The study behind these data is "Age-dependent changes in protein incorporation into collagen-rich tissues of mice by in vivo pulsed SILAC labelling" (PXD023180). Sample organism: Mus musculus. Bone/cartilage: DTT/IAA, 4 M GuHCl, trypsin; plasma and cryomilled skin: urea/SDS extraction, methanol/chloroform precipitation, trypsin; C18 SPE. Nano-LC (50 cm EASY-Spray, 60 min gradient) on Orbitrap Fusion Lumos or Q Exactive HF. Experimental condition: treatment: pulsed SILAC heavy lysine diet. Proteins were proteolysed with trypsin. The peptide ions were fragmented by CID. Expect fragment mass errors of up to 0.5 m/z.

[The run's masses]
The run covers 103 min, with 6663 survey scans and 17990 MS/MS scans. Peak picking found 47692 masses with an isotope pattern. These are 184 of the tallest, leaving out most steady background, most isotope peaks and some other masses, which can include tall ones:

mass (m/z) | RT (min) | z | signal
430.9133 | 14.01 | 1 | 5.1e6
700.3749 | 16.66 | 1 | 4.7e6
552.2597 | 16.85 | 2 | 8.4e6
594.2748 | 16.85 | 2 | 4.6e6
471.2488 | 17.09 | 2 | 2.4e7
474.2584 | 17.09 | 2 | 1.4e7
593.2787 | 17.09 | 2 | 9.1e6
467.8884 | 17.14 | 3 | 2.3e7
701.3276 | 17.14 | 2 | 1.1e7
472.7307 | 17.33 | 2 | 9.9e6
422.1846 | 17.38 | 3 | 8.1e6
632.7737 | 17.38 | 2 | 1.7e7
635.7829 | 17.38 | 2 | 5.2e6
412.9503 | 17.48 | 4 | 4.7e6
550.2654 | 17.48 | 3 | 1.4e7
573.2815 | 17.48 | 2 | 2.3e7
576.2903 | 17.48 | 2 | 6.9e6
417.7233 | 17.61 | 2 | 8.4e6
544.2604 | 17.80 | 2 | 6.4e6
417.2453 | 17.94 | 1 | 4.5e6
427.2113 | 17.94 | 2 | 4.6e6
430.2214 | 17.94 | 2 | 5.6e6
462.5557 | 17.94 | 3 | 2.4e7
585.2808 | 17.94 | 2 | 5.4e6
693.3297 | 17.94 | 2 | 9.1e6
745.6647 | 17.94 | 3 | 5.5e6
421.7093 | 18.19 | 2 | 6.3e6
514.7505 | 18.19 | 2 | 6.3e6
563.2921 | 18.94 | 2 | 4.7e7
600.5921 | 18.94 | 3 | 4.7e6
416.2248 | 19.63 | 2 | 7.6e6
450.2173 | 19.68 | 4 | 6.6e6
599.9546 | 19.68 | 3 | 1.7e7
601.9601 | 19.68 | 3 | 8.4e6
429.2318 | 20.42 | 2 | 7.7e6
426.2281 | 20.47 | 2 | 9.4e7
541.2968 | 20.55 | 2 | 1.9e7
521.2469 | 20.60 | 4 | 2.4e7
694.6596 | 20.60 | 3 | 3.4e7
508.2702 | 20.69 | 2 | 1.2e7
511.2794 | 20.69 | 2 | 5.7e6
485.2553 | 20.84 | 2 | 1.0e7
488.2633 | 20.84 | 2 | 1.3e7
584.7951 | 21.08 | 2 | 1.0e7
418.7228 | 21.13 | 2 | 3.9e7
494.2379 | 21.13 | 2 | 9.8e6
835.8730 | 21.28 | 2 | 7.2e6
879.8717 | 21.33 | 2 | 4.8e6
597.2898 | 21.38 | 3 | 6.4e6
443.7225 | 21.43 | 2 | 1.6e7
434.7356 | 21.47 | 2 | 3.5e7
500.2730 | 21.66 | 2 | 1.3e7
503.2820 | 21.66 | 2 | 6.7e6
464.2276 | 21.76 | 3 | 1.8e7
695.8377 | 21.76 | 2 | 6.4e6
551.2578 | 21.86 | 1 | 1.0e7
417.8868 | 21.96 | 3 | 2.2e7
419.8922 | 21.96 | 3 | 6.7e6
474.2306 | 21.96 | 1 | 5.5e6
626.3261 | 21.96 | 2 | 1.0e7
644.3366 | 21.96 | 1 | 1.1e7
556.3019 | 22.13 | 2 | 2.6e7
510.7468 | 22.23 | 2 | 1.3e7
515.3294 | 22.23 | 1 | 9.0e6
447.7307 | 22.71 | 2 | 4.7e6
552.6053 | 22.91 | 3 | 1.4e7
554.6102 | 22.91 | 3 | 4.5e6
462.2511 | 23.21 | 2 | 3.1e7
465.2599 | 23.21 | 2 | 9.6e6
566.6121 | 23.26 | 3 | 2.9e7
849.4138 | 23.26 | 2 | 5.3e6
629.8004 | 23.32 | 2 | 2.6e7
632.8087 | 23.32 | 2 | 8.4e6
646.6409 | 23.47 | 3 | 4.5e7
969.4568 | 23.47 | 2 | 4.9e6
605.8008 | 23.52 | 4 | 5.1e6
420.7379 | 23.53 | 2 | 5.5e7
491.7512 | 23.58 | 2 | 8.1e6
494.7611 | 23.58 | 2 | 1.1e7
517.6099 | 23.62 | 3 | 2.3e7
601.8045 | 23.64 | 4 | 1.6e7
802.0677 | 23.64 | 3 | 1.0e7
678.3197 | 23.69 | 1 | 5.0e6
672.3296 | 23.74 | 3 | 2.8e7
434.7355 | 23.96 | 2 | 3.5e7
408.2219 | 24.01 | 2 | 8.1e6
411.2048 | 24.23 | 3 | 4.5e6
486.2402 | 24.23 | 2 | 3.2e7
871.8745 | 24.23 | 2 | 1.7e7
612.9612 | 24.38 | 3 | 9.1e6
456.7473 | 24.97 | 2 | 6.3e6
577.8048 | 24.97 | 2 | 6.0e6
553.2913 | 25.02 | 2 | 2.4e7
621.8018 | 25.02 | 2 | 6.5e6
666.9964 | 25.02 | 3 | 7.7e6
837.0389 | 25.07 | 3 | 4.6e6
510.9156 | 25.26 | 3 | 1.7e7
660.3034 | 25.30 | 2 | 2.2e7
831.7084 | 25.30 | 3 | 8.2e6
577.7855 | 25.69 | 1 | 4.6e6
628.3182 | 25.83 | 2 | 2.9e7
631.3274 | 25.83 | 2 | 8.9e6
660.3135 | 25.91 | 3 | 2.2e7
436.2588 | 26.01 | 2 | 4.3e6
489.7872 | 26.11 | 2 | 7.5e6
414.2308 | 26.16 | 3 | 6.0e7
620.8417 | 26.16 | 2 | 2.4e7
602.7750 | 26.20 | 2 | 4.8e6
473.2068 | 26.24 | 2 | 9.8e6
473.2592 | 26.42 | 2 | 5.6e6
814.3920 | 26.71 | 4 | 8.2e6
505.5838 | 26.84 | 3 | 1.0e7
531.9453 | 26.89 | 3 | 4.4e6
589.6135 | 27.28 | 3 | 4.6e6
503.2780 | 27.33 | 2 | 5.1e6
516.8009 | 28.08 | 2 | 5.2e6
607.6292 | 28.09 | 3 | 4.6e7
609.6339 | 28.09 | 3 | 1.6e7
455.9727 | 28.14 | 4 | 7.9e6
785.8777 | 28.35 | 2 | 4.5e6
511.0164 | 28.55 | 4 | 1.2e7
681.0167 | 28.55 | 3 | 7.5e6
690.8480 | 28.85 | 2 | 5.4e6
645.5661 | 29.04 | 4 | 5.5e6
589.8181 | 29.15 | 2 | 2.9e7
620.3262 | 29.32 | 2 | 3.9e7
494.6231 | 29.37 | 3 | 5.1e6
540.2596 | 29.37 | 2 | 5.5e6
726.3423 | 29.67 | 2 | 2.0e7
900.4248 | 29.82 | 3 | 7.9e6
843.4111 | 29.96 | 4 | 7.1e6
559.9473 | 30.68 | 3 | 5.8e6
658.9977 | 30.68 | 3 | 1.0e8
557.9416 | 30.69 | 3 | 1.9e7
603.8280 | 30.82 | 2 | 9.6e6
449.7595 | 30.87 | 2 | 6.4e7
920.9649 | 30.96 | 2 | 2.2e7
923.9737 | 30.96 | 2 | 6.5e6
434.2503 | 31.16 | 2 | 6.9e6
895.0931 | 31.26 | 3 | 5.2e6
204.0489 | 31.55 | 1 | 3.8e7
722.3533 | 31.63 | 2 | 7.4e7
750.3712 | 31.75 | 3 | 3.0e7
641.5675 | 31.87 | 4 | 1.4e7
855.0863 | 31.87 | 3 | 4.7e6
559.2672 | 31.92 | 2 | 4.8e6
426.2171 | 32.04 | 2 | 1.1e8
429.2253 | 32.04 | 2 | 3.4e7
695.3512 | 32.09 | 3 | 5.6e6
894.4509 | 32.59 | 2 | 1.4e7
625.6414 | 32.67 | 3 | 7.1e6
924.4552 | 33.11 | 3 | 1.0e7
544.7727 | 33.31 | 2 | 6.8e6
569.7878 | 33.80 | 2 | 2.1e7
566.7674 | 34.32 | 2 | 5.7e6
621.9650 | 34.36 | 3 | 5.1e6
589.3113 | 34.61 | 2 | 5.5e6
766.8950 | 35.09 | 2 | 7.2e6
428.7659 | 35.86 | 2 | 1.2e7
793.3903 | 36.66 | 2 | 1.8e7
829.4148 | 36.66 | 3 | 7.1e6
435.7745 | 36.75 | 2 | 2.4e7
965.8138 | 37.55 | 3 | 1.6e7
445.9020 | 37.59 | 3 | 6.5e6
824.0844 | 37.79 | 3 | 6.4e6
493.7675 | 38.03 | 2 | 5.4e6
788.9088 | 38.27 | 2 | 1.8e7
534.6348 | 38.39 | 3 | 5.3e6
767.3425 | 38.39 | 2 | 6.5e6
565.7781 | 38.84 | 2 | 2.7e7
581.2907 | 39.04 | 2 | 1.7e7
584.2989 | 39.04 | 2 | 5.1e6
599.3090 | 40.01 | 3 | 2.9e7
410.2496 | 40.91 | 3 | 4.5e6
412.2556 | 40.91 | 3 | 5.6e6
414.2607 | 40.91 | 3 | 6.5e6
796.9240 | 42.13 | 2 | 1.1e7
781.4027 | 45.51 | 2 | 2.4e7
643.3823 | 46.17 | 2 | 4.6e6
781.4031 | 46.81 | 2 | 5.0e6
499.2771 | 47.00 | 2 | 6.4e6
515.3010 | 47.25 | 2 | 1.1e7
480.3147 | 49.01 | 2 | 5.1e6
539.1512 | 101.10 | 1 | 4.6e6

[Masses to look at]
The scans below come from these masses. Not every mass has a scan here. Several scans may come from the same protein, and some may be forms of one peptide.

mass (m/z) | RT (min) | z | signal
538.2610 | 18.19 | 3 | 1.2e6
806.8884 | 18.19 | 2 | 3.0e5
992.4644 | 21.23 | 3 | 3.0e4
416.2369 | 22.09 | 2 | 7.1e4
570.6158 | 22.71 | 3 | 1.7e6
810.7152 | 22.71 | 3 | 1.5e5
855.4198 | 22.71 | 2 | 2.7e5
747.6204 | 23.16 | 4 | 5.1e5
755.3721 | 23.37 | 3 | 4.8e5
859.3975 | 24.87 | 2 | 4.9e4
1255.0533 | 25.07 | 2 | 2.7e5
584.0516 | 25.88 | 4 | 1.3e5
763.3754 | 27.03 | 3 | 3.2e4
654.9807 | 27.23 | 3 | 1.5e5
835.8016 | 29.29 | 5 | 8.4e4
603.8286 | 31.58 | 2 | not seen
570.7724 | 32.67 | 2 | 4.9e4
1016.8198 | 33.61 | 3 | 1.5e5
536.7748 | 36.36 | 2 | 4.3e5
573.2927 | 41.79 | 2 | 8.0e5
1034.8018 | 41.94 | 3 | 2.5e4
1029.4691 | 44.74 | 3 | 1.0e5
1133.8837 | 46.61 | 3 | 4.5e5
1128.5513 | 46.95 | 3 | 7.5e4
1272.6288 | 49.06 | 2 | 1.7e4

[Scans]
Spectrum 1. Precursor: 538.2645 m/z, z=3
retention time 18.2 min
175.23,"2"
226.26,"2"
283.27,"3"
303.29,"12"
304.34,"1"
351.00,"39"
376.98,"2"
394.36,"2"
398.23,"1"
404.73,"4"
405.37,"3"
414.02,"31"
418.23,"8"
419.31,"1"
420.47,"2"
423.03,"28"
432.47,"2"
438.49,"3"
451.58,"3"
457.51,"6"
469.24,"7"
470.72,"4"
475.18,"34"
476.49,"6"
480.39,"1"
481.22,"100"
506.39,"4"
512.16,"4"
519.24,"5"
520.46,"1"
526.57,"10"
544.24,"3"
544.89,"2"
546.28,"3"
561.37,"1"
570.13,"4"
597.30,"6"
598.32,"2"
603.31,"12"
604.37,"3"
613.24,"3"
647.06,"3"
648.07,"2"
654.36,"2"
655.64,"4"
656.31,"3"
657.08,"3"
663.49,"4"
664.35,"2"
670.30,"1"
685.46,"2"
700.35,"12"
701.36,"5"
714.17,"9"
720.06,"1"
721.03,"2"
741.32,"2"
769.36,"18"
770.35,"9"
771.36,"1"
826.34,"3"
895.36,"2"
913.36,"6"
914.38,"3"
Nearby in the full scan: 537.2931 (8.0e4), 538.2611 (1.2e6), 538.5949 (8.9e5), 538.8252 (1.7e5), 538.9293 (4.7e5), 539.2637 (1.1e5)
Putative IDs:
1. GDAGPKGADGSPGKDGAR (confidence 90%)
Source protein: Collagen alpha-1(I) chain (Col1a1, P11087)
Identified fragments: 303.29 y3, 351.00 y7(2+), 414.02 b10(2+), 418.23 y4, 419.31 y4 isotope, 423.03 y9(2+), 481.22 y16(3+), 544.24 y12(2+), 546.28 y5, 603.31 y6, 604.37 y6 isotope, 657.08 y14(2+), 685.46 y15(2+), 700.35 y7, 701.36 y7 isotope, 826.34 b10, 895.36 b11-18, 913.36 b11, 914.38 b11 isotope

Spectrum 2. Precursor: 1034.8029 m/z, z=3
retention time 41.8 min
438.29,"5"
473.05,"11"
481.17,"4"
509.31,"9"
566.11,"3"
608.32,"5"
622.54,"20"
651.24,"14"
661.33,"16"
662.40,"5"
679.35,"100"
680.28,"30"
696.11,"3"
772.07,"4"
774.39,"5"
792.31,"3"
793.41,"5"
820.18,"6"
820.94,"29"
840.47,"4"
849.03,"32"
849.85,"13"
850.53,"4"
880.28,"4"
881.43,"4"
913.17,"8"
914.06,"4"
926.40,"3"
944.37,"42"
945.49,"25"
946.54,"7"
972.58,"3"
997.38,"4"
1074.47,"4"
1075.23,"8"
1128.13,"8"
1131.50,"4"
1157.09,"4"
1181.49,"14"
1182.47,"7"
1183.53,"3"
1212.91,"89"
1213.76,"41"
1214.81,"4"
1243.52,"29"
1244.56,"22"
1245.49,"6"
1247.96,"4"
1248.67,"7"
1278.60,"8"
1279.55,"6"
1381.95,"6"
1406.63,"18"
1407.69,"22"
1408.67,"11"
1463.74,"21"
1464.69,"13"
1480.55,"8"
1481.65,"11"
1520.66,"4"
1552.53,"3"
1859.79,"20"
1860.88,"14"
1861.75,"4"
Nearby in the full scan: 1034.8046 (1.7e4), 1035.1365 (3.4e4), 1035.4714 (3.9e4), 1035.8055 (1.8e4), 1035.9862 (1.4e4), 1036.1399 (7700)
Putative IDs:
1. GLP[Oxidation]GPP[Oxidation]GAP[Oxidation]GPQGFQGPP[Oxidation]GEP[Oxidation]GEP[Oxidation]GGSGPM[Oxidation]GPR (confidence 40%)
2. GLP[Oxidation]GPP[Oxidation]GAP[Oxidation]GPQGFQGPP[Oxidation]GEP[Oxidation]GEP[Oxidation]GGSGPMGP[Oxidation]R (confidence 25%)
The peaks do not settle the modification site.
Source protein: Collagen alpha-1(I) chain (Col1a1, P11087), if the peptide is right
Identified fragments for the first candidate: 438.29 b5, 608.32 b7, 622.54 y13(2+), 651.24 a8, 661.33 b8-18, 662.40 b8-18 isotope, 679.35 b8, 680.28 b8 isotope, 792.31 b9, 849.03 y18(2+), 913.17 y19(2+), 926.40 y10-18, 944.37 y10, 945.49 y10 isotope, 1074.47 b12, 1131.50 b13, 1212.91 y25(2+), 1243.52 y13, 1244.56 y13 isotope, 1247.96 y26(2+), 1278.60 b14, 1279.55 b14 isotope, 1406.63 b15, 1463.74 b16, 1859.79 b20, 1860.88 b20 isotope

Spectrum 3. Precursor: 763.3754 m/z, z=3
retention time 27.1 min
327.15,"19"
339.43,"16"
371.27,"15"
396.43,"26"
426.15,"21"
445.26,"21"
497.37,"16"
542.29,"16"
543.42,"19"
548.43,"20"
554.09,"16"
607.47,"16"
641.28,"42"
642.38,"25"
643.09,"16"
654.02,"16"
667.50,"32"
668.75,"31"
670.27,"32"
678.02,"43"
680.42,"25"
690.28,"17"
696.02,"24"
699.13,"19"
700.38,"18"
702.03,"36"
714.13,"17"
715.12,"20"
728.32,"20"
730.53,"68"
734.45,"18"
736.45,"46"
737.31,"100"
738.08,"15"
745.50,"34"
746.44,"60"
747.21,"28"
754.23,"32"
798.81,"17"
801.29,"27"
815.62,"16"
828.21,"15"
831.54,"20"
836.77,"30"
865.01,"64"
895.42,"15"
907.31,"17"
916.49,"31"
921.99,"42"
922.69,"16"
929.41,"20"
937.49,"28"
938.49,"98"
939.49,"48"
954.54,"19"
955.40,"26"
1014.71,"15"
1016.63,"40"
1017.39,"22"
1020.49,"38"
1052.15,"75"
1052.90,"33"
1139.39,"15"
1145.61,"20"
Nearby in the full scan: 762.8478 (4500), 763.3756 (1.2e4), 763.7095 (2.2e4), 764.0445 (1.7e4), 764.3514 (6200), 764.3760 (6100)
Putative IDs:
1. GQAGVM[Oxidation]GFPGPKGTAGEP[Oxidation]GKAGER (confidence 35%)
Source protein: Collagen alpha-1(I) chain (Col1a1, P11087), if the peptide is right
Identified fragments: 542.29 y5-18 or b6-18, 678.02 y21(3+) or b15-18(2+), 702.03 y22(3+), 730.53 y7, 836.77 y17(2+) or b18(2+), 865.01 y18(2+) or b19(2+), 916.49 y9, 929.41 b20(2+) or y19-18(2+), 938.49 y19(2+), 1016.63 y21(2+), 1052.15 y22(2+), 1145.61 y12

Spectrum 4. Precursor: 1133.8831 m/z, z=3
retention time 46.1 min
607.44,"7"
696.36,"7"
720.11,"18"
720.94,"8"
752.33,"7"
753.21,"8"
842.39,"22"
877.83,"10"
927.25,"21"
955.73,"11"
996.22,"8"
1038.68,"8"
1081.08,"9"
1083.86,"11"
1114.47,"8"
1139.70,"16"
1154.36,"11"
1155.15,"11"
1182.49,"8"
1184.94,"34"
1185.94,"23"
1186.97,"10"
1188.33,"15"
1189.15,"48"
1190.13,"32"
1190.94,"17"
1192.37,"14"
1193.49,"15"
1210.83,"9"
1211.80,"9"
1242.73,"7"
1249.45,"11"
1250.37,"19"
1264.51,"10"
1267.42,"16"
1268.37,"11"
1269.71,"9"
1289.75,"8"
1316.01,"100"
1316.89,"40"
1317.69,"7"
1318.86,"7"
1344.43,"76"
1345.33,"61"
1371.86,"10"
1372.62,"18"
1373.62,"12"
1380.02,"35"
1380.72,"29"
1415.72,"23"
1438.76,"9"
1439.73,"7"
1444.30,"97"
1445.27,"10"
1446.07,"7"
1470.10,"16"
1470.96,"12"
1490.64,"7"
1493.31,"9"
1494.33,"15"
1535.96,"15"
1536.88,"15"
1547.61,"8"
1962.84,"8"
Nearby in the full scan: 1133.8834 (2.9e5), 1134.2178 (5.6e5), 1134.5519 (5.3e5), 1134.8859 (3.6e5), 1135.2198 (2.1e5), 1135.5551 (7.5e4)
Putative IDs:
1. GNDGAVGAAGPP[Oxidation]GPTGPTGPP[Oxidation]GFP[Oxidation]GAVGAKGEAGPQGAR (confidence 25%)
Source protein: Collagen alpha-1(I) chain (Col1a1, P11087), if the peptide is right
Identified fragments: 696.36 b9-17, 720.11 y16(2+), 752.33 b10-18, 753.21 b10-17, 842.39 y9, 927.25 y20(2+), 955.73 y21(2+), 996.22 y34(3+), 1182.49 y26(2+), 1210.83 y27(2+), 1264.51 a16, 1267.42 y28(2+), 1316.01 y29(2+), 1344.43 y30(2+), 1372.62 b32(2+) or b17-17, 1380.02 y31(2+), 1438.76 y16, 1439.73 y16 isotope, 1490.64 b18, 1493.31 y34(2+), 1547.61 b19

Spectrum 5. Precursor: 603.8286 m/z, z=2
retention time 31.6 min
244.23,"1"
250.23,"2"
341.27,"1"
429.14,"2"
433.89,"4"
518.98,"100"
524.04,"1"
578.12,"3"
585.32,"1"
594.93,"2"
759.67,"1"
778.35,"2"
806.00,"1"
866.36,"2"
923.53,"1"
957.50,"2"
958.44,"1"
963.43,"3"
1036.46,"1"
Putative IDs:
1. GLP[Oxidation]GPP[Oxidation]GAVGPAGK (confidence 35%)
Source protein: Collagen alpha-1(I) chain (Col1a1, P11087), if the peptide is right
Identified fragments: 429.14 y5, 433.89 y10(2+), 518.98 y12(2+), 594.93 p-18(2+), 778.35 b9, 866.36 y10

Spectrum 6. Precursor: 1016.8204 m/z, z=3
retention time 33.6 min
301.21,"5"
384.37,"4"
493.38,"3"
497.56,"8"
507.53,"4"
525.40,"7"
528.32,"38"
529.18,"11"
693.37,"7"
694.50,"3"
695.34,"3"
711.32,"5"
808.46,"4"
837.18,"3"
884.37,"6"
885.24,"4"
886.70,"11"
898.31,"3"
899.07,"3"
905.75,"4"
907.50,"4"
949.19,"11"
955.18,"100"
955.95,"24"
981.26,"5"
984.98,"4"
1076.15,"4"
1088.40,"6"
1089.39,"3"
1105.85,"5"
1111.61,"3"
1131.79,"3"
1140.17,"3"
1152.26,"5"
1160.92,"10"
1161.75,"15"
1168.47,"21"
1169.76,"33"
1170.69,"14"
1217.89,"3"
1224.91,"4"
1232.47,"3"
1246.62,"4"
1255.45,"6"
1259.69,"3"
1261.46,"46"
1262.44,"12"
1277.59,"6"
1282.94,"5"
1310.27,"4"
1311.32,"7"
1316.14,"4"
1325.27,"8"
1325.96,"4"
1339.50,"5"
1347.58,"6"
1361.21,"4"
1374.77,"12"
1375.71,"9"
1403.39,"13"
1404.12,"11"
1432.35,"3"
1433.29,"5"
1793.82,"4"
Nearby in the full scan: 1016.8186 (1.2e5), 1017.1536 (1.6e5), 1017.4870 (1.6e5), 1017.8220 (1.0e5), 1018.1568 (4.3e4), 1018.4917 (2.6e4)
Putative IDs:
1. GEP[Oxidation]GPSGLP[Oxidation]GPP[Oxidation]GERGGP[Oxidation]GSRGFP[Oxidation]GADGVAGPK (confidence 30%)
Source protein: Collagen alpha-1(I) chain (Col1a1, P11087), if the peptide is right
Identified fragments: 301.21 y3, 528.32 y6, 529.18 y6 isotope, 693.37 b8-18, 694.50 b8-18 isotope, 711.32 b8, 808.46 y18(2+), 884.37 y10, 885.24 y10 isotope, 886.70 y19(2+), 898.31 y29(3+), 949.19 y31-18(3+) or y31-17(3+), 955.18 y31(3+), 981.26 b21(2+), 1088.40 y12, 1089.39 y12 isotope, 1160.92 y25-18(2+) or y25-17(2+), 1168.47 b25(2+), 1169.76 y25(2+), 1259.69 b14-18, 1261.46 b27(2+), 1277.59 b14, 1374.77 b30(2+), 1403.39 b31(2+)

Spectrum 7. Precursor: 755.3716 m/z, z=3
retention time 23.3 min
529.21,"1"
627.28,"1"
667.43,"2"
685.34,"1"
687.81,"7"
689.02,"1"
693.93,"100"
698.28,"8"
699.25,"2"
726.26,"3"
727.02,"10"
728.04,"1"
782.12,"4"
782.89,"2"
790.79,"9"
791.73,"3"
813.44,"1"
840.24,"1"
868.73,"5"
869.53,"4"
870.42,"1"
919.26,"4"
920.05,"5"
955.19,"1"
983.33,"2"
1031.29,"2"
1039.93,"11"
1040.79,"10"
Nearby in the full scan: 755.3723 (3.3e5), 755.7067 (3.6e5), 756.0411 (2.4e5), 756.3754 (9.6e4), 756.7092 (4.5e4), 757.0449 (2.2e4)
Putative IDs:
1. GEP[Oxidation]GATGVQGPP[Oxidation]GPAGEEGKRGAR (confidence 35%)
Source protein: Collagen alpha-1(I) chain (Col1a1, P11087), if the peptide is right
Identified fragments: 698.28 y14(2+), 726.26 y15(2+), 790.79 y16(2+), 868.73 y18(2+), 919.26 y19(2+), 1039.93 y22(2+)

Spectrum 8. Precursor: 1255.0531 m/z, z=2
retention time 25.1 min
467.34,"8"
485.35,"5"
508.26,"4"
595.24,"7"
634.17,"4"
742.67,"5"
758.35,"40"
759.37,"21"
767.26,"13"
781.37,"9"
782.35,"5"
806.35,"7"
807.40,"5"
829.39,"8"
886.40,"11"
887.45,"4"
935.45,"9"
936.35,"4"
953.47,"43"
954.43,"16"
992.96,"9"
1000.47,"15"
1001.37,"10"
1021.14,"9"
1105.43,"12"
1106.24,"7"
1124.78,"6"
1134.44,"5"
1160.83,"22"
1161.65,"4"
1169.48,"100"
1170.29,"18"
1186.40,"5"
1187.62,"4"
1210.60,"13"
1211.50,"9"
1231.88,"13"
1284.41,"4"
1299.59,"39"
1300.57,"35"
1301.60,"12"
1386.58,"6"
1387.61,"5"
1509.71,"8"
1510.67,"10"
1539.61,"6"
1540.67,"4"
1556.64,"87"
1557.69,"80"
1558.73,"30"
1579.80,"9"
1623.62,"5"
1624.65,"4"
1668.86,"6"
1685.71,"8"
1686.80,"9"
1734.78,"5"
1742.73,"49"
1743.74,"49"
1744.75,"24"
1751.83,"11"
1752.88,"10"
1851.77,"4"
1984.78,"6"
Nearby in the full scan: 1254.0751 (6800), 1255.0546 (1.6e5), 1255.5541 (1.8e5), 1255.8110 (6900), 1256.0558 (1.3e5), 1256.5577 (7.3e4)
Putative IDs:
1. GDAGPAGP[Oxidation]KGEP[Oxidation]GSP[Oxidation]GENGAP[Oxidation]GQMGPR (confidence 45%)
2. GDAGP[Oxidation]AGPKGEP[Oxidation]GSP[Oxidation]GENGAP[Oxidation]GQMGPR (confidence 15%)
3. GDAGPAGP[Oxidation]KGEP[Oxidation]GSP[Oxidation]GENGAPGQM[Oxidation]GPR (confidence 5%)
The peaks do not settle the modification site.
Source protein: Collagen alpha-1(I) chain (Col1a1, P11087), if the peptide is right
Identified fragments for the first candidate: 508.26 b7-18, 758.35 y7, 759.37 y7 isotope, 767.26 b9, 806.35 b10-18, 829.39 y8, 886.40 y9, 887.45 y9 isotope, 935.45 b11-18, 953.47 b11, 954.43 b11 isotope, 1000.47 y10, 1001.37 y10 isotope, 1021.14 y21(2+), 1105.43 b13-18 or y23(2+), 1169.48 y25(2+) or y12-17, 1186.40 y12, 1210.60 b14, 1211.50 b14 isotope, 1299.59 y13, 1300.57 y13 isotope, 1386.58 y14, 1387.61 y14 isotope, 1509.71 b17, 1539.61 y16-17, 1540.67 y16-17 isotope, 1556.64 y16, 1557.69 y16 isotope, 1623.62 b18, 1624.65 b18 isotope, 1685.71 y17, 1686.80 y17 isotope, 1734.78 b20-17, 1742.73 y18, 1743.74 y18 isotope, 1751.83 b20, 1752.88 b20 isotope

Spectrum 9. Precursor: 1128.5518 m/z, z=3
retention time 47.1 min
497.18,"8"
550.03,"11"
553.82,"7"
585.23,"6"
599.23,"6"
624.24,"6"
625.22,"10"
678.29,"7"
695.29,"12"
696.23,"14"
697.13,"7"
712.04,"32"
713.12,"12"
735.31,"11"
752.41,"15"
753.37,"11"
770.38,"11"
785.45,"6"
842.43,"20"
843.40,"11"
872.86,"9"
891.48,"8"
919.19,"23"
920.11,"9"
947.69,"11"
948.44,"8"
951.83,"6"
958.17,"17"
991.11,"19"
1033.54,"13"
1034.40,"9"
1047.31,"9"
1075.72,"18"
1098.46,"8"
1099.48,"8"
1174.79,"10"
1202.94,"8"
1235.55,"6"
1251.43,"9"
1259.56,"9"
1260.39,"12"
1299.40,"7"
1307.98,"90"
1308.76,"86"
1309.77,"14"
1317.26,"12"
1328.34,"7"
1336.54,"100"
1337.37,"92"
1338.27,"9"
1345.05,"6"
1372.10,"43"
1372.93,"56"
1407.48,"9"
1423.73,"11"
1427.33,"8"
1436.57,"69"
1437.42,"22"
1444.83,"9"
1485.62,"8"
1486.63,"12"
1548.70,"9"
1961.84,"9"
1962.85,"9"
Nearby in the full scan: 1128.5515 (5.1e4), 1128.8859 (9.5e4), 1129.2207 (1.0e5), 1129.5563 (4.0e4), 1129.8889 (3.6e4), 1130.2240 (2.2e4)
Putative IDs:
1. GNDGAVGAAGPP[Oxidation]GPTGPTGPP[Oxidation]GFPGAVGAKGEAGPQGAR (confidence 30%)
Source protein: Collagen alpha-1(I) chain (Col1a1, P11087), if the peptide is right
Identified fragments: 497.18 b6-17, 550.03 y12(2+), 585.23 y6, 599.23 y13(2+), 624.24 b8-18, 625.22 b8-17, 695.29 b9-18 or b17(2+), 696.23 b9-17, 697.13 b9-17 isotope, 712.04 y16(2+), 752.41 b10-18, 770.38 b10, 842.43 y9, 843.40 y9 isotope, 891.48 y30(3+), 919.19 y20(2+), 947.69 y21(2+), 1033.54 y36(3+), 1098.46 y12, 1202.94 y27(2+), 1235.55 b15, 1259.56 y28(2+), 1307.98 y29(2+), 1336.54 y30(2+), 1372.10 y31(2+), 1407.48 y32(2+), 1485.62 y34(2+), 1961.84 b23, 1962.85 b23 isotope

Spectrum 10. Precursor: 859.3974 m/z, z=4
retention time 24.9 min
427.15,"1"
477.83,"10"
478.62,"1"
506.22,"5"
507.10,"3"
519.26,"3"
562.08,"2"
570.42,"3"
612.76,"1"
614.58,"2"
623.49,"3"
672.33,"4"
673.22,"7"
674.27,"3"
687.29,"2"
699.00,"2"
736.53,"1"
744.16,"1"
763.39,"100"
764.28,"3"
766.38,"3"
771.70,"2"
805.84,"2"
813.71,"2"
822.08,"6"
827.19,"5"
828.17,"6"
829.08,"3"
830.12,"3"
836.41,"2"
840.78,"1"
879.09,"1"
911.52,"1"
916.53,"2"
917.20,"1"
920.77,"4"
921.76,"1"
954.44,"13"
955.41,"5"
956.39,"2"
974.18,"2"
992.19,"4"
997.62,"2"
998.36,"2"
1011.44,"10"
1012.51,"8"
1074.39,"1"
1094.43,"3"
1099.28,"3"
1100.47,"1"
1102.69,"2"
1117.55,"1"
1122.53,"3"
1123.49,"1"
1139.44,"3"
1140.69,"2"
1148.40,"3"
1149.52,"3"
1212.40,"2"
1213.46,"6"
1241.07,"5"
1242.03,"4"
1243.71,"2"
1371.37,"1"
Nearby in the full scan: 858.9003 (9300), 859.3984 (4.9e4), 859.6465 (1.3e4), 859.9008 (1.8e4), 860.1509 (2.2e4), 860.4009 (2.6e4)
Putative IDs:
1. GNSGEP[Oxidation]GAP[Oxidation]GNKGDTGAKGEPGATGVQGPP[Oxidation]GPAGEEGK (confidence 20%)
2. GNSGEP[Oxidation]GAPGNKGDTGAKGEP[Oxidation]GATGVQGPP[Oxidation]GPAGEEGK (confidence 5%)
3. GNSGEPGAP[Oxidation]GNKGDTGAKGEP[Oxidation]GATGVQGPP[Oxidation]GPAGEEGK (confidence 5%)
The peaks do not settle the modification site.
Source protein: Collagen alpha-1(I) chain (Col1a1, P11087), if the peptide is right
Identified fragments for the first candidate: 477.83 y10(2+), 506.22 y11(2+), 519.26 y5, 570.42 y12(2+), 954.44 y10, 955.41 y10 isotope, 1011.44 y11, 1012.51 y11 isotope, 1122.53 y12-17, 1123.49 y12-17 isotope, 1139.44 y12, 1241.07 b28(2+)

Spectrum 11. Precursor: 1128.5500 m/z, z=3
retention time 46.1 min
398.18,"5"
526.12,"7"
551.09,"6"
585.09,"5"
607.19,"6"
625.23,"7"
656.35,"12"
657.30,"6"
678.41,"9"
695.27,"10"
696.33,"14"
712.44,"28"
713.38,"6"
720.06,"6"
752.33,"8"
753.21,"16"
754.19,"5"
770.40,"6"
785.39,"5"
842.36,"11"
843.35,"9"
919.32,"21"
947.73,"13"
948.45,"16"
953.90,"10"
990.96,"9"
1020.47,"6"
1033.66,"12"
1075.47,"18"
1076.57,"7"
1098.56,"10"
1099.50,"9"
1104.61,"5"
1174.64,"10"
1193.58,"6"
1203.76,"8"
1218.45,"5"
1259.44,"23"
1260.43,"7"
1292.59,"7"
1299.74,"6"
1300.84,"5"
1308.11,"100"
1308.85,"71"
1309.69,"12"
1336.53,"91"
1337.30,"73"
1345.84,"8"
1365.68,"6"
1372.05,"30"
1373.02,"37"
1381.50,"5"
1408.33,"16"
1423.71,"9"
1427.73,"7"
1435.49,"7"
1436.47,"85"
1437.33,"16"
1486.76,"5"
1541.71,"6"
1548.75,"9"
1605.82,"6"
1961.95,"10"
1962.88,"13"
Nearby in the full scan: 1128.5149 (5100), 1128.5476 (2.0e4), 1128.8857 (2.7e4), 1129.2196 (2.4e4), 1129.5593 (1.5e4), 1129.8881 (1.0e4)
Putative IDs:
1. GNDGAVGAAGPP[Oxidation]GPTGPTGPPGFP[Oxidation]GAVGAKGEAGPQGAR (confidence 25%)
2. GNDGAVGAAGPP[Oxidation]GPTGPTGPP[Oxidation]GFPGAVGAKGEAGPQGAR (confidence 10%)
The peaks do not settle the modification site.
Source protein: Collagen alpha-1(I) chain (Col1a1, P11087), if the peptide is right
Identified fragments for the first candidate: 398.18 b5-17, 625.23 b8-17, 656.35 y7, 657.30 y7 isotope, 695.27 b9-18 or b17(2+), 696.33 b9-17, 720.06 y16(2+), 752.33 b10-18, 753.21 b10-17, 754.19 b10-17 isotope, 770.40 b10, 785.39 y8, 842.36 y9, 919.32 y20(2+), 947.73 y21(2+), 1020.47 b13-17, 1075.47 y24(2+), 1098.56 y12, 1099.50 y12 isotope, 1193.58 y27-18(2+), 1218.45 b15-17, 1259.44 y28(2+), 1292.59 b16, 1308.11 y29(2+), 1336.53 y30(2+), 1372.05 y31(2+), 1541.71 b36(2+)

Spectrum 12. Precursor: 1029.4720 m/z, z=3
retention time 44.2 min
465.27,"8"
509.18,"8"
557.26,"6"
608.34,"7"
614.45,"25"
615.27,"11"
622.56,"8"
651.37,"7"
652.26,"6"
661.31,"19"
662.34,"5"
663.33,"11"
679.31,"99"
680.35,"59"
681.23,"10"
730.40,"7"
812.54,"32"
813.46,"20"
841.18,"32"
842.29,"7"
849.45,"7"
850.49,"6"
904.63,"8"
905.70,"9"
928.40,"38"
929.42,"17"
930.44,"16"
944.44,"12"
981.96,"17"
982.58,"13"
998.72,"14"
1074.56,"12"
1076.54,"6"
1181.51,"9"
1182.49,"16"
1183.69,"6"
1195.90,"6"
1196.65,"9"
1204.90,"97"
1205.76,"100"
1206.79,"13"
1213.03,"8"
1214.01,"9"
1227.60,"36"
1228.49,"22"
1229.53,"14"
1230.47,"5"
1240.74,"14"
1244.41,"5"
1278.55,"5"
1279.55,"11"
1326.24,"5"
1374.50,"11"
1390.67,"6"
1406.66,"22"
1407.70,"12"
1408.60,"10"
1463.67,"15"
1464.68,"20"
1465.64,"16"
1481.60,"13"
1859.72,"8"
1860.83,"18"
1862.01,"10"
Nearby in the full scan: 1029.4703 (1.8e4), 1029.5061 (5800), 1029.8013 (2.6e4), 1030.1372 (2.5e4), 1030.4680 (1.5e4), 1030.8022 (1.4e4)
Putative IDs:
1. GLP[Oxidation]GPP[Oxidation]GAP[Oxidation]GPQGFQGPP[Oxidation]GEP[Oxidation]GEPGGSGPM[Oxidation]GPR (confidence 20%)
2. GLP[Oxidation]GPP[Oxidation]GAP[Oxidation]GPQGFQGPP[Oxidation]GEP[Oxidation]GEPGGSGP[Oxidation]MGPR (confidence 15%)
The peaks do not settle the modification site.
Source protein: Collagen alpha-1(I) chain (Col1a1, P11087), if the peptide is right
Identified fragments for the first candidate: 608.34 b7, 614.45 y13(2+), 651.37 a8, 661.31 b8-18, 662.34 b8-18 isotope, 679.31 b8, 812.54 y17(2+), 841.18 y18(2+), 849.45 b10, 928.40 y10, 929.42 y10 isotope, 1074.56 b12, 1204.90 y25(2+), 1227.60 y13, 1228.49 y13 isotope, 1278.55 b14, 1406.66 b15, 1407.70 b15 isotope, 1463.67 b16, 1859.72 b20

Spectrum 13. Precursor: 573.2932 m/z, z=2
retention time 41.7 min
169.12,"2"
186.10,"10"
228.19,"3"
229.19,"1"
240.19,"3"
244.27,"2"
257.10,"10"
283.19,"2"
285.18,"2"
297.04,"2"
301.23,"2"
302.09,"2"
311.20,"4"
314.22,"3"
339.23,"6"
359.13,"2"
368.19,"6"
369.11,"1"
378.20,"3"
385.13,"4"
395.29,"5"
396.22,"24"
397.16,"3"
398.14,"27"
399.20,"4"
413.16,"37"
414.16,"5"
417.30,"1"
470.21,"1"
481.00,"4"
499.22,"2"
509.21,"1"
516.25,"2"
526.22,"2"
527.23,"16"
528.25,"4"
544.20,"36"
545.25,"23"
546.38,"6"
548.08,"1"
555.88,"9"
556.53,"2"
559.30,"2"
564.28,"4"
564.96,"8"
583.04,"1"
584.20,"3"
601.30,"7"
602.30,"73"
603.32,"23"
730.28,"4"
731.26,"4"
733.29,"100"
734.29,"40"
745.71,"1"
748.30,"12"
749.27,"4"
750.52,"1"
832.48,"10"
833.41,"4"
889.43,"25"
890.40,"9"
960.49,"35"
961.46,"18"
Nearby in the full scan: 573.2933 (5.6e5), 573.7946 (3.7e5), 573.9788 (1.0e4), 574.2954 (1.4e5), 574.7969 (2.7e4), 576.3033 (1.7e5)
Putative IDs:
1. GQAGVMGFPGPK (confidence 99%)
Source protein: Collagen alpha-1(I) chain (Col1a1, P11087)
Identified fragments: 169.12 b2-17, 186.10 b2, 240.19 b3-17, 257.10 b3, 314.22 b4, 385.13 a5, 395.29 b5-18, 396.22 b5-17, 397.16 b5-17 isotope, 398.14 y4, 399.20 y4 isotope, 413.16 b5, 414.16 b5 isotope, 516.25 a6, 526.22 b6-18, 527.23 b6-17 or y5-18, 544.20 b6, 545.25 y5, 546.38 y5 isotope, 564.28 p-18(2+), 584.20 b7-17, 601.30 b7, 602.30 y6, 603.32 y6 isotope, 730.28 b8-18, 733.29 y7, 734.29 y7 isotope, 748.30 b8, 749.27 b8 isotope, 832.48 y8, 833.41 y8 isotope, 889.43 y9, 890.40 y9 isotope, 960.49 y10, 961.46 y10 isotope

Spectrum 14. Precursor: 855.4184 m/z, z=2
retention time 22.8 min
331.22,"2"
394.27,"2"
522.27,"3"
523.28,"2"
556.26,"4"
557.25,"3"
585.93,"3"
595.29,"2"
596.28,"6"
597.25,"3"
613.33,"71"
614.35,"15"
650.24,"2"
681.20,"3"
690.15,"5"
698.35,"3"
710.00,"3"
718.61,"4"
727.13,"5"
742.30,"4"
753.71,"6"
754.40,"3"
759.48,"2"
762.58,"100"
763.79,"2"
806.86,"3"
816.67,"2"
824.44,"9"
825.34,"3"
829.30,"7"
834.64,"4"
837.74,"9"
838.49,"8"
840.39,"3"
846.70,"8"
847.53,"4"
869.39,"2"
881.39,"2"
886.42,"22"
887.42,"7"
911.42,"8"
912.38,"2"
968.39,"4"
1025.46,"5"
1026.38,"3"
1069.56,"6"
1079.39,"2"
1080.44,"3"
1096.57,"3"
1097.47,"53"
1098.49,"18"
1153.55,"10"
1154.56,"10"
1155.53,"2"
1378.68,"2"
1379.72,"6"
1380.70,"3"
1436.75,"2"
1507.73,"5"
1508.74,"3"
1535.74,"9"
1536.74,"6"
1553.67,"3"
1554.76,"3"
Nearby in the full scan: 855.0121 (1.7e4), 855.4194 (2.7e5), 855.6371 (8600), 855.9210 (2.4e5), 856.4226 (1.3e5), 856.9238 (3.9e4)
Putative IDs:
1. GEAGPQGARGSEGPQGVR (confidence 99%)
Source protein: Collagen alpha-1(I) chain (Col1a1, P11087)
Identified fragments: 331.22 y3, 394.27 b5-18, 522.27 b6-18, 556.26 y5, 585.93 y12(2+), 595.29 y6-18, 596.28 y6-17, 597.25 b7, 613.33 y6, 614.35 y6 isotope, 650.24 b8-18, 698.35 y14(2+), 742.30 y7, 762.58 y16(2+), 824.44 b9, 825.34 b9 isotope, 829.30 y8, 846.70 p-18(2+), 869.39 y9-17, 881.39 b10, 886.42 y9, 887.42 y9 isotope, 968.39 b11, 1025.46 y10-17, 1026.38 y10-17 isotope, 1069.56 a12, 1079.39 b12-18, 1080.44 b12-17, 1096.57 y11-17, 1097.47 b12, 1098.49 b12 isotope, 1153.55 y12-17, 1154.56 b13, 1155.53 b13 isotope, 1378.68 y14-17, 1379.72 b15, 1380.70 b15 isotope, 1436.75 b16, 1507.73 a17, 1535.74 b17, 1536.74 b17 isotope

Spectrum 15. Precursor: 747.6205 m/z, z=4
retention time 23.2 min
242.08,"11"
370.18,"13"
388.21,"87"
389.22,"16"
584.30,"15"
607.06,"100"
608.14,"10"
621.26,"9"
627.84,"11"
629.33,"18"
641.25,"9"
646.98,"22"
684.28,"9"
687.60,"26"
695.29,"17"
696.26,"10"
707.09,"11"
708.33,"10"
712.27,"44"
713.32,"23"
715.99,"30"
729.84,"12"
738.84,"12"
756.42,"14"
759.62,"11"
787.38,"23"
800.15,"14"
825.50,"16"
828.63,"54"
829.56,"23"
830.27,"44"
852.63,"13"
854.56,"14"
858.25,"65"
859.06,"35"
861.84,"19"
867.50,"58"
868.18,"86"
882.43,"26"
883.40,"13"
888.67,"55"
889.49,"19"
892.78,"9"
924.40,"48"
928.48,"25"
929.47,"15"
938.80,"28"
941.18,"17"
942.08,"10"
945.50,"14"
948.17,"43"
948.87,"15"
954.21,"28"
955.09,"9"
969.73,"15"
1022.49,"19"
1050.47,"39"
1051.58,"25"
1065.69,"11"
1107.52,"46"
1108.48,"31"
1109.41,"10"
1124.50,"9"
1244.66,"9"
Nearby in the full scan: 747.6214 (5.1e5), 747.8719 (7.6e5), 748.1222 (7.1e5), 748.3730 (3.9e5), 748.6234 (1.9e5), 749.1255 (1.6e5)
Putative IDs:
1. GPSGERGAP[Oxidation]GPAGPKGSP[Oxidation]GEAGRP[Oxidation]GEAGLP[Oxidation]GAK (confidence 70%)
Source protein: Collagen alpha-1(I) chain (Col1a1, P11087), if the peptide is right
Identified fragments: 242.08 b3, 370.18 y4-18, 388.21 y4, 389.22 y4 isotope, 584.30 b6, 607.06 y13(2+), 629.33 y7, 641.25 b7, 646.98 y21(3+), 695.29 b8-17 or b16(2+), 712.27 b8, 713.32 b8 isotope, 729.84 b17-18(2+), 738.84 b17(2+), 756.42 y16(2+), 800.15 y17(2+), 825.50 b9, 828.63 y18(2+), 867.50 b29(3+), 882.43 b10, 883.40 b10 isotope, 888.67 b20(2+), 892.78 y19(2+), 924.40 b21(2+) or b31(3+), 928.48 y10, 929.47 y10 isotope, 941.18 y20(2+), 948.17 b32(3+), 969.73 y21(2+), 1050.47 b12, 1051.58 b12 isotope, 1107.52 b13, 1108.48 b13 isotope

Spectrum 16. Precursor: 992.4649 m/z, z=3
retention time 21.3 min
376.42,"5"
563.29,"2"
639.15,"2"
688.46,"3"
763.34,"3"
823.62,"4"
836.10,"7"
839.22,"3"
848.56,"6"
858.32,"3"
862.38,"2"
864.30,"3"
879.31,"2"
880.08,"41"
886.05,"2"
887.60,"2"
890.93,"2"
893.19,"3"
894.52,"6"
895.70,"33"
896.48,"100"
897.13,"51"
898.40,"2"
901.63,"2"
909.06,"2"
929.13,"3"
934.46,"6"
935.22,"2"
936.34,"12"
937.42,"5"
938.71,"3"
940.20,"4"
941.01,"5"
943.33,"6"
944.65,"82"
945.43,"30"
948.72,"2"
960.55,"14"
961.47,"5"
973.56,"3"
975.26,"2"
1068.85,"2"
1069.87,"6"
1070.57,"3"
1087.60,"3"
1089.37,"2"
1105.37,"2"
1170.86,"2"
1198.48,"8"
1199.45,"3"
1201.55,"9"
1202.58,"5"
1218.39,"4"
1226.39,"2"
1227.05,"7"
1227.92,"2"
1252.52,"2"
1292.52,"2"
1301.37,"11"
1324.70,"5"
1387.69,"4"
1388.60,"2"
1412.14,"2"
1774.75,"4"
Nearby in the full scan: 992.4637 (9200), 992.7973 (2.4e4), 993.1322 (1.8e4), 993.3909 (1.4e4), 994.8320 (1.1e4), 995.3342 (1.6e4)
Putative IDs: unassigned

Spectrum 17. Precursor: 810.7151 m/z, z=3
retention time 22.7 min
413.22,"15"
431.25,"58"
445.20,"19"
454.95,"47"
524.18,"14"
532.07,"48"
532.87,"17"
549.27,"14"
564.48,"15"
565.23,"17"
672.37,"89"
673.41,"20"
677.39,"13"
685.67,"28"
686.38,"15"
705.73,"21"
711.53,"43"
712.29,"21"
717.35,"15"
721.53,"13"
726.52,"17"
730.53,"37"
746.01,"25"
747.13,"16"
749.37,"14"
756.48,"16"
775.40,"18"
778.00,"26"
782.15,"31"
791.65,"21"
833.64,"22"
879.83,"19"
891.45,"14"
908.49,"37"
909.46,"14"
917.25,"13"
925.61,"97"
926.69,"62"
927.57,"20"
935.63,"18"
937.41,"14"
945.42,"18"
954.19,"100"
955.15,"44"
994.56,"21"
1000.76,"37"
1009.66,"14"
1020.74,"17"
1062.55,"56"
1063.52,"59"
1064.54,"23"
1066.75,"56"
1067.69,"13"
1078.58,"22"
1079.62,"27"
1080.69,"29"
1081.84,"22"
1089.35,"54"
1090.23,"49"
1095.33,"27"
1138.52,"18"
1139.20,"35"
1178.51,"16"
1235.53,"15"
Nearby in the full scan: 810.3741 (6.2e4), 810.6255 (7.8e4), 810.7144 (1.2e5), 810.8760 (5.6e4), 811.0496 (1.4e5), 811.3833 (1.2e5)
Putative IDs:
1. GPSGPQGPSGPP[Oxidation]GPKGNSGEP[Oxidation]GAP[Oxidation]GNK (confidence 35%)
Source protein: Collagen alpha-1(I) chain (Col1a1, P11087), if the peptide is right
Identified fragments: 413.22 y4-18, 431.25 y4, 524.18 b6, 672.37 y7, 673.41 y7 isotope, 677.39 b16-18(2+), 686.38 b16(2+), 711.53 y23(3+), 730.53 y24(3+), 756.48 y16(2+), 778.00 b18-18(2+), 833.64 y18(2+), 879.83 b20(2+), 925.61 y20(2+), 945.42 y10, 954.19 y21(2+), 1000.76 b23(2+), 1066.75 y23(2+), 1089.35 b13, 1095.33 y24(2+), 1138.52 y25(2+)

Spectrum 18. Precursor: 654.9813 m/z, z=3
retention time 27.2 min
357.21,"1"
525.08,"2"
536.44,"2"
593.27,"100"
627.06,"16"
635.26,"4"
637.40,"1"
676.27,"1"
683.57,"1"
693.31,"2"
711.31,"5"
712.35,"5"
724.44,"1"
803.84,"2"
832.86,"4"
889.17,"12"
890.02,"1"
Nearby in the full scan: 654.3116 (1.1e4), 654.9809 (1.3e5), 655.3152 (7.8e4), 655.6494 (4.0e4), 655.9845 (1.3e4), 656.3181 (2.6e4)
Putative IDs:
1. GEP[Oxidation]GPSGLP[Oxidation]GPP[Oxidation]GERGGPGSR (confidence 10%)
2. GEP[Oxidation]GPSGLP[Oxidation]GPPGERGGP[Oxidation]GSR (confidence 10%)
3. GEP[Oxidation]GPSGLPGPP[Oxidation]GERGGP[Oxidation]GSR (confidence 10%)
The peaks do not settle the modification site.
Source protein: Collagen alpha-1(I) chain (Col1a1, P11087), if the peptide is right
Identified fragments for the first candidate: 593.27 y19(3+), 627.06 y13(2+), 711.31 b8, 712.35 y15(2+), 803.84 y17(2+), 832.86 y18(2+), 889.17 y19(2+)

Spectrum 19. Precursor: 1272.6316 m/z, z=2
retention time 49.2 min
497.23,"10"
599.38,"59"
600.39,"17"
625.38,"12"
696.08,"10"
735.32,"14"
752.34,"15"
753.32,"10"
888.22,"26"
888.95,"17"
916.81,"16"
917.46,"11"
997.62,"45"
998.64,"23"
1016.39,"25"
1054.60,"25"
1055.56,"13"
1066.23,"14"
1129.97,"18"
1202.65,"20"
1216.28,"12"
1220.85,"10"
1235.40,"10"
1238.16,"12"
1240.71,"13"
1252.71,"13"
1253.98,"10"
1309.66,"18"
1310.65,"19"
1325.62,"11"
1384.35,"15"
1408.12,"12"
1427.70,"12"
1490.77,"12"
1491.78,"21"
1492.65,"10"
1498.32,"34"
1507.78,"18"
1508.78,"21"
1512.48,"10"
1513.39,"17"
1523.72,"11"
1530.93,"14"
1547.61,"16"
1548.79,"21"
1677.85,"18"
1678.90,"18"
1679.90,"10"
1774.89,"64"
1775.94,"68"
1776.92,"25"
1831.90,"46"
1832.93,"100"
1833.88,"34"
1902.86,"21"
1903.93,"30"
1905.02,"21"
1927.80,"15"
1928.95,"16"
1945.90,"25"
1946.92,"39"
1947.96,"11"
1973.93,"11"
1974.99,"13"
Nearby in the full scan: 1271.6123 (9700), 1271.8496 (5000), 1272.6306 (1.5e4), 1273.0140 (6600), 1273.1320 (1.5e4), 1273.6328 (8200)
Putative IDs:
1. GNDGAVGAAGPP[Oxidation]GPTGPTGPPGFPGAVGAK (confidence 35%)
Source protein: Collagen alpha-1(I) chain (Col1a1, P11087), if the peptide is right
Identified fragments: 497.23 b6-17, 599.38 y7, 600.39 y7 isotope, 625.38 b8-17, 752.34 b10-18, 888.22 y20(2+), 997.62 y11, 998.64 y11 isotope, 1054.60 y12, 1055.56 y12 isotope, 1252.71 y14, 1309.66 y15, 1310.65 y15 isotope, 1490.77 b18 or y17-17, 1507.78 y17, 1508.78 y17 isotope, 1547.61 b19, 1677.85 y19, 1678.90 y19 isotope, 1774.89 y20, 1775.94 y20 isotope, 1831.90 y21, 1902.86 y22, 1903.93 y22 isotope, 1927.80 b23-18, 1928.95 b23-18 isotope, 1945.90 b23, 1973.93 y23, 1974.99 y23 isotope

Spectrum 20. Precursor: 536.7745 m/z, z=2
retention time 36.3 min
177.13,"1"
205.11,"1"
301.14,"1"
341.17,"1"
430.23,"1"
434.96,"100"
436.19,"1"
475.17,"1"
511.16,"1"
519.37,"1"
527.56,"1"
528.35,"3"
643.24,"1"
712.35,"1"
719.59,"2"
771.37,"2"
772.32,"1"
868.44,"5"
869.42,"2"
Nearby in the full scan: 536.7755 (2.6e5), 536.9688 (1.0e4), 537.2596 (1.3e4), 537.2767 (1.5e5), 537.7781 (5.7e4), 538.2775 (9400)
Putative IDs:
1. GFPGADGVAGPK (confidence 90%)
Source protein: Collagen alpha-1(I) chain (Col1a1, P11087)
Identified fragments: 177.13 a2, 205.11 b2, 301.14 y3, 341.17 b4-18, 430.23 b5, 434.96 y10(2+), 528.35 y6, 771.37 y9, 868.44 y10, 869.42 y10 isotope

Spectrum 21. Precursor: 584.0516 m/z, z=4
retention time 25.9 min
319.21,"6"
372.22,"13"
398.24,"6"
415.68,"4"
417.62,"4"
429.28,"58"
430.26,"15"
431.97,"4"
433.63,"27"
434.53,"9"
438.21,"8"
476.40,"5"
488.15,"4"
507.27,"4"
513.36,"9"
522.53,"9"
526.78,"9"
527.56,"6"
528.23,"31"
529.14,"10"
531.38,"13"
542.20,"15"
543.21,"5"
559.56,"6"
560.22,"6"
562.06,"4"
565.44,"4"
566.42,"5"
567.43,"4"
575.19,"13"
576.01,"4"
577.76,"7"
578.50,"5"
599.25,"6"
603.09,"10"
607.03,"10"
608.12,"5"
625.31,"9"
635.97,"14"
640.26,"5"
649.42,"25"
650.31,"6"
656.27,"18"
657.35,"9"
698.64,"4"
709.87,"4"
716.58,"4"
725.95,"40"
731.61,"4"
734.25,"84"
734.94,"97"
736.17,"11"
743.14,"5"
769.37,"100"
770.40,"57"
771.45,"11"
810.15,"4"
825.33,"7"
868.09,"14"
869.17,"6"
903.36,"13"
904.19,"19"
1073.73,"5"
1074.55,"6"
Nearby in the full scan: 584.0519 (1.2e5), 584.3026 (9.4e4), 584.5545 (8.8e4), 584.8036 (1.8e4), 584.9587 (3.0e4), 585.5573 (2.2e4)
Putative IDs:
1. GTAGEP[Oxidation]GKAGERGLP[Oxidation]GPP[Oxidation]GAVGPAGK (confidence 45%)
Source protein: Collagen alpha-1(I) chain (Col1a1, P11087), if the peptide is right
Identified fragments: 372.22 y4, 429.28 y5, 430.26 y5 isotope, 433.63 y10(2+) or b14(3+), 522.53 b17(3+), 528.23 y6, 575.19 y13(2+), 599.25 y7, 635.97 b21(3+), 649.42 b14(2+), 656.27 y8, 657.35 y8 isotope, 734.25 b16(2+), 769.37 y9, 770.40 y9 isotope, 825.33 b10-17, 868.09 b19(2+), 903.36 b20(2+) or y20(2+)

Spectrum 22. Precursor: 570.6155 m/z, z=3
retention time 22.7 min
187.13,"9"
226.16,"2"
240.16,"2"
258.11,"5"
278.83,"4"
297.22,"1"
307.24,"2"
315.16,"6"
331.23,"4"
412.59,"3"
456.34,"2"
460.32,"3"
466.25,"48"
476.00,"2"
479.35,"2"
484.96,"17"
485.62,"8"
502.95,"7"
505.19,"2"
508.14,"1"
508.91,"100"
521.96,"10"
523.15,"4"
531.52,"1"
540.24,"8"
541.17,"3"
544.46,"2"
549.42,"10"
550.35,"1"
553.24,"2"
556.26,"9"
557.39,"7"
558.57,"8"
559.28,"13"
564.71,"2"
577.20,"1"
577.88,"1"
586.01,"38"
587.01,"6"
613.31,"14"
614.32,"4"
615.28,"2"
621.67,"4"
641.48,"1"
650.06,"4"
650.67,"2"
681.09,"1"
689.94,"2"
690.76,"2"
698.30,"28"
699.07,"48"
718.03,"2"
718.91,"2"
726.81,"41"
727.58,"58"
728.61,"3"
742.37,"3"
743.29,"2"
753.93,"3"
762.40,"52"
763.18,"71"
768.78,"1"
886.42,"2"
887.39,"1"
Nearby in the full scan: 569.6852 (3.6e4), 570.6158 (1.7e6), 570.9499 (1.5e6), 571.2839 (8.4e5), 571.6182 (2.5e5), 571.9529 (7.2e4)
Same neutral mass as scan 14, at another charge and at about the same time. Shared peaks include scan 14's y3, y5, y6, y7, y9, y12(2+), y14(2+) and y16(2+).
Putative IDs:
1. GEAGPQGARGSEGPQGVR (confidence 99%)
Source protein: Collagen alpha-1(I) chain (Col1a1, P11087)
Identified fragments: 187.13 b2, 258.11 b3, 278.83 y5(2+), 307.24 y6(2+), 315.16 b4, 331.23 y3, 466.25 y14(3+), 484.96 b11(2+) or y15(3+), 508.91 y16(3+), 521.96 y10(2+), 540.24 b6, 541.17 b6 isotope, 549.42 b12(2+), 556.26 y5, 586.01 y12(2+), 613.31 y6, 614.32 y6 isotope, 650.06 y13(2+), 698.30 y14(2+), 726.81 y15(2+), 742.37 y7, 743.29 y7 isotope, 762.40 y16(2+), 886.42 y9, 887.39 y9 isotope

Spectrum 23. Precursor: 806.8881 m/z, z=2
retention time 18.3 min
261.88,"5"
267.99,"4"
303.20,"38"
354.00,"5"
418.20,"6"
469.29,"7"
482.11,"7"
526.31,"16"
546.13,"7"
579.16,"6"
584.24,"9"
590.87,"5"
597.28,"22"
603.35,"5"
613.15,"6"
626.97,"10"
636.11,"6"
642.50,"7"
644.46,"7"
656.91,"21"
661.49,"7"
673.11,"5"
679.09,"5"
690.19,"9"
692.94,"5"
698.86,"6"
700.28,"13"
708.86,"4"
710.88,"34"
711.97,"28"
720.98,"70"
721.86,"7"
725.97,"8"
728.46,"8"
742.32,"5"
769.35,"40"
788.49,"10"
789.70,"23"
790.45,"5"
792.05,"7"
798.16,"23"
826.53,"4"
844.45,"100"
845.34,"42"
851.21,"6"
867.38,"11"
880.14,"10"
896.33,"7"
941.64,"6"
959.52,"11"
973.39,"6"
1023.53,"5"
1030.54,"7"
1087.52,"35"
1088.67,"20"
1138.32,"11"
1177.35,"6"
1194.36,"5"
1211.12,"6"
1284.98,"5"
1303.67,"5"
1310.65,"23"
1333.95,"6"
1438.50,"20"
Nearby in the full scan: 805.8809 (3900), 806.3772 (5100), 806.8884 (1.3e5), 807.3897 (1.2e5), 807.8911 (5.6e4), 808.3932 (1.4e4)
Same neutral mass as scan 1, in a different charge state and at about the same time. Recurring here: scan 1's y3, y4, y6, y7 and y14(2+).
Putative IDs:
1. GDAGPKGADGSPGKDGAR (confidence 99%)
Source protein: Collagen alpha-1(I) chain (Col1a1, P11087)
Identified fragments: 303.20 y3, 418.20 y4, 526.31 b6, 603.35 y6, 656.91 y14(2+), 700.28 y7, 710.88 b17-18(2+), 720.98 y16(2+), 769.35 b9, 798.16 p-18(2+), 844.45 y9, 845.34 y9 isotope, 896.33 b11-17, 959.52 y10, 1030.54 y11, 1087.52 y12, 1088.67 y12 isotope, 1310.65 b15

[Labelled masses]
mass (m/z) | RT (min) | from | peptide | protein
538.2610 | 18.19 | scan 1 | GDAGPKGADGSPGKDGAR | Col1a1
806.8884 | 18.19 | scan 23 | GDAGPKGADGSPGKDGAR | Col1a1
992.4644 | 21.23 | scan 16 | unknown | -
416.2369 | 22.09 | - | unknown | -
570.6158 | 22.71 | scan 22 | GEAGPQGARGSEGPQGVR | Col1a1
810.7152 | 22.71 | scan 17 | GPSGPQGPSGPP[Oxidation]GPKGNSGEP[Oxidation]GAP[Oxidation]GNK (only a guess) | Col1a1, if the peptide is right
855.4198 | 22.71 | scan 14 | GEAGPQGARGSEGPQGVR | Col1a1
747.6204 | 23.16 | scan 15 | GPSGERGAP[Oxidation]GPAGPKGSP[Oxidation]GEAGRP[Oxidation]GEAGLP[Oxidation]GAK (uncertain) | Col1a1, if the peptide is right
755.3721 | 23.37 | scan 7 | GEP[Oxidation]GATGVQGPP[Oxidation]GPAGEEGKRGAR (only a guess) | Col1a1, if the peptide is right
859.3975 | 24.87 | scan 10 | GNSGEP[Oxidation]GAP[Oxidation]GNKGDTGAKGEPGATGVQGPP[Oxidation]GPAGEEGK (only a guess) | Col1a1, if the peptide is right
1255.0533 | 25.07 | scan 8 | GDAGPAGP[Oxidation]KGEP[Oxidation]GSP[Oxidation]GENGAP[Oxidation]GQMGPR (only a guess) | Col1a1, if the peptide is right
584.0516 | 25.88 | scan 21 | GTAGEP[Oxidation]GKAGERGLP[Oxidation]GPP[Oxidation]GAVGPAGK (only a guess) | Col1a1, if the peptide is right
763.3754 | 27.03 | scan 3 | GQAGVM[Oxidation]GFPGPKGTAGEP[Oxidation]GKAGER (only a guess) | Col1a1, if the peptide is right
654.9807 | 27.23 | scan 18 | GEP[Oxidation]GPSGLP[Oxidation]GPP[Oxidation]GERGGPGSR (only a guess) | Col1a1, if the peptide is right
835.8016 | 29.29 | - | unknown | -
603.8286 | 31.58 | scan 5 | GLP[Oxidation]GPP[Oxidation]GAVGPAGK (only a guess) | Col1a1, if the peptide is right
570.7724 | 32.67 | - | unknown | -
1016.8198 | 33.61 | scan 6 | GEP[Oxidation]GPSGLP[Oxidation]GPP[Oxidation]GERGGP[Oxidation]GSRGFP[Oxidation]GADGVAGPK (only a guess) | Col1a1, if the peptide is right
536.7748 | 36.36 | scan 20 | GFPGADGVAGPK | Col1a1
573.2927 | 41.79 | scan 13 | GQAGVMGFPGPK | Col1a1
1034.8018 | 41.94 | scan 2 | GLP[Oxidation]GPP[Oxidation]GAP[Oxidation]GPQGFQGPP[Oxidation]GEP[Oxidation]GEP[Oxidation]GGSGPM[Oxidation]GPR (only a guess) | Col1a1, if the peptide is right
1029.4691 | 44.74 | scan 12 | GLP[Oxidation]GPP[Oxidation]GAP[Oxidation]GPQGFQGPP[Oxidation]GEP[Oxidation]GEPGGSGPM[Oxidation]GPR (only a guess) | Col1a1, if the peptide is right
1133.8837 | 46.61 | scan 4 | GNDGAVGAAGPP[Oxidation]GPTGPTGPP[Oxidation]GFP[Oxidation]GAVGAKGEAGPQGAR (only a guess) | Col1a1, if the peptide is right
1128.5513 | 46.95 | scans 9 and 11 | GNDGAVGAAGPP[Oxidation]GPTGPTGPP[Oxidation]GFPGAVGAKGEAGPQGAR (only a guess) | Col1a1, if the peptide is right
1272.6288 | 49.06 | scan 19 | GNDGAVGAAGPP[Oxidation]GPTGPTGPPGFPGAVGAK (only a guess) | Col1a1, if the peptide is right

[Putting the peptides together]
- Scans 1, 13, 14, 20, 22 and 23: 4 peptides of Collagen alpha-1(I) chain (Col1a1, P11087). These scans cover residues 342-359, 483-494, 564-575 and 735-752 of its 1453 residues. Scans 2, 3, 4, 5, 6, 7, 8, 9, 10, 11, 12, 15, 17, 18, 19 and 21 may belong here too.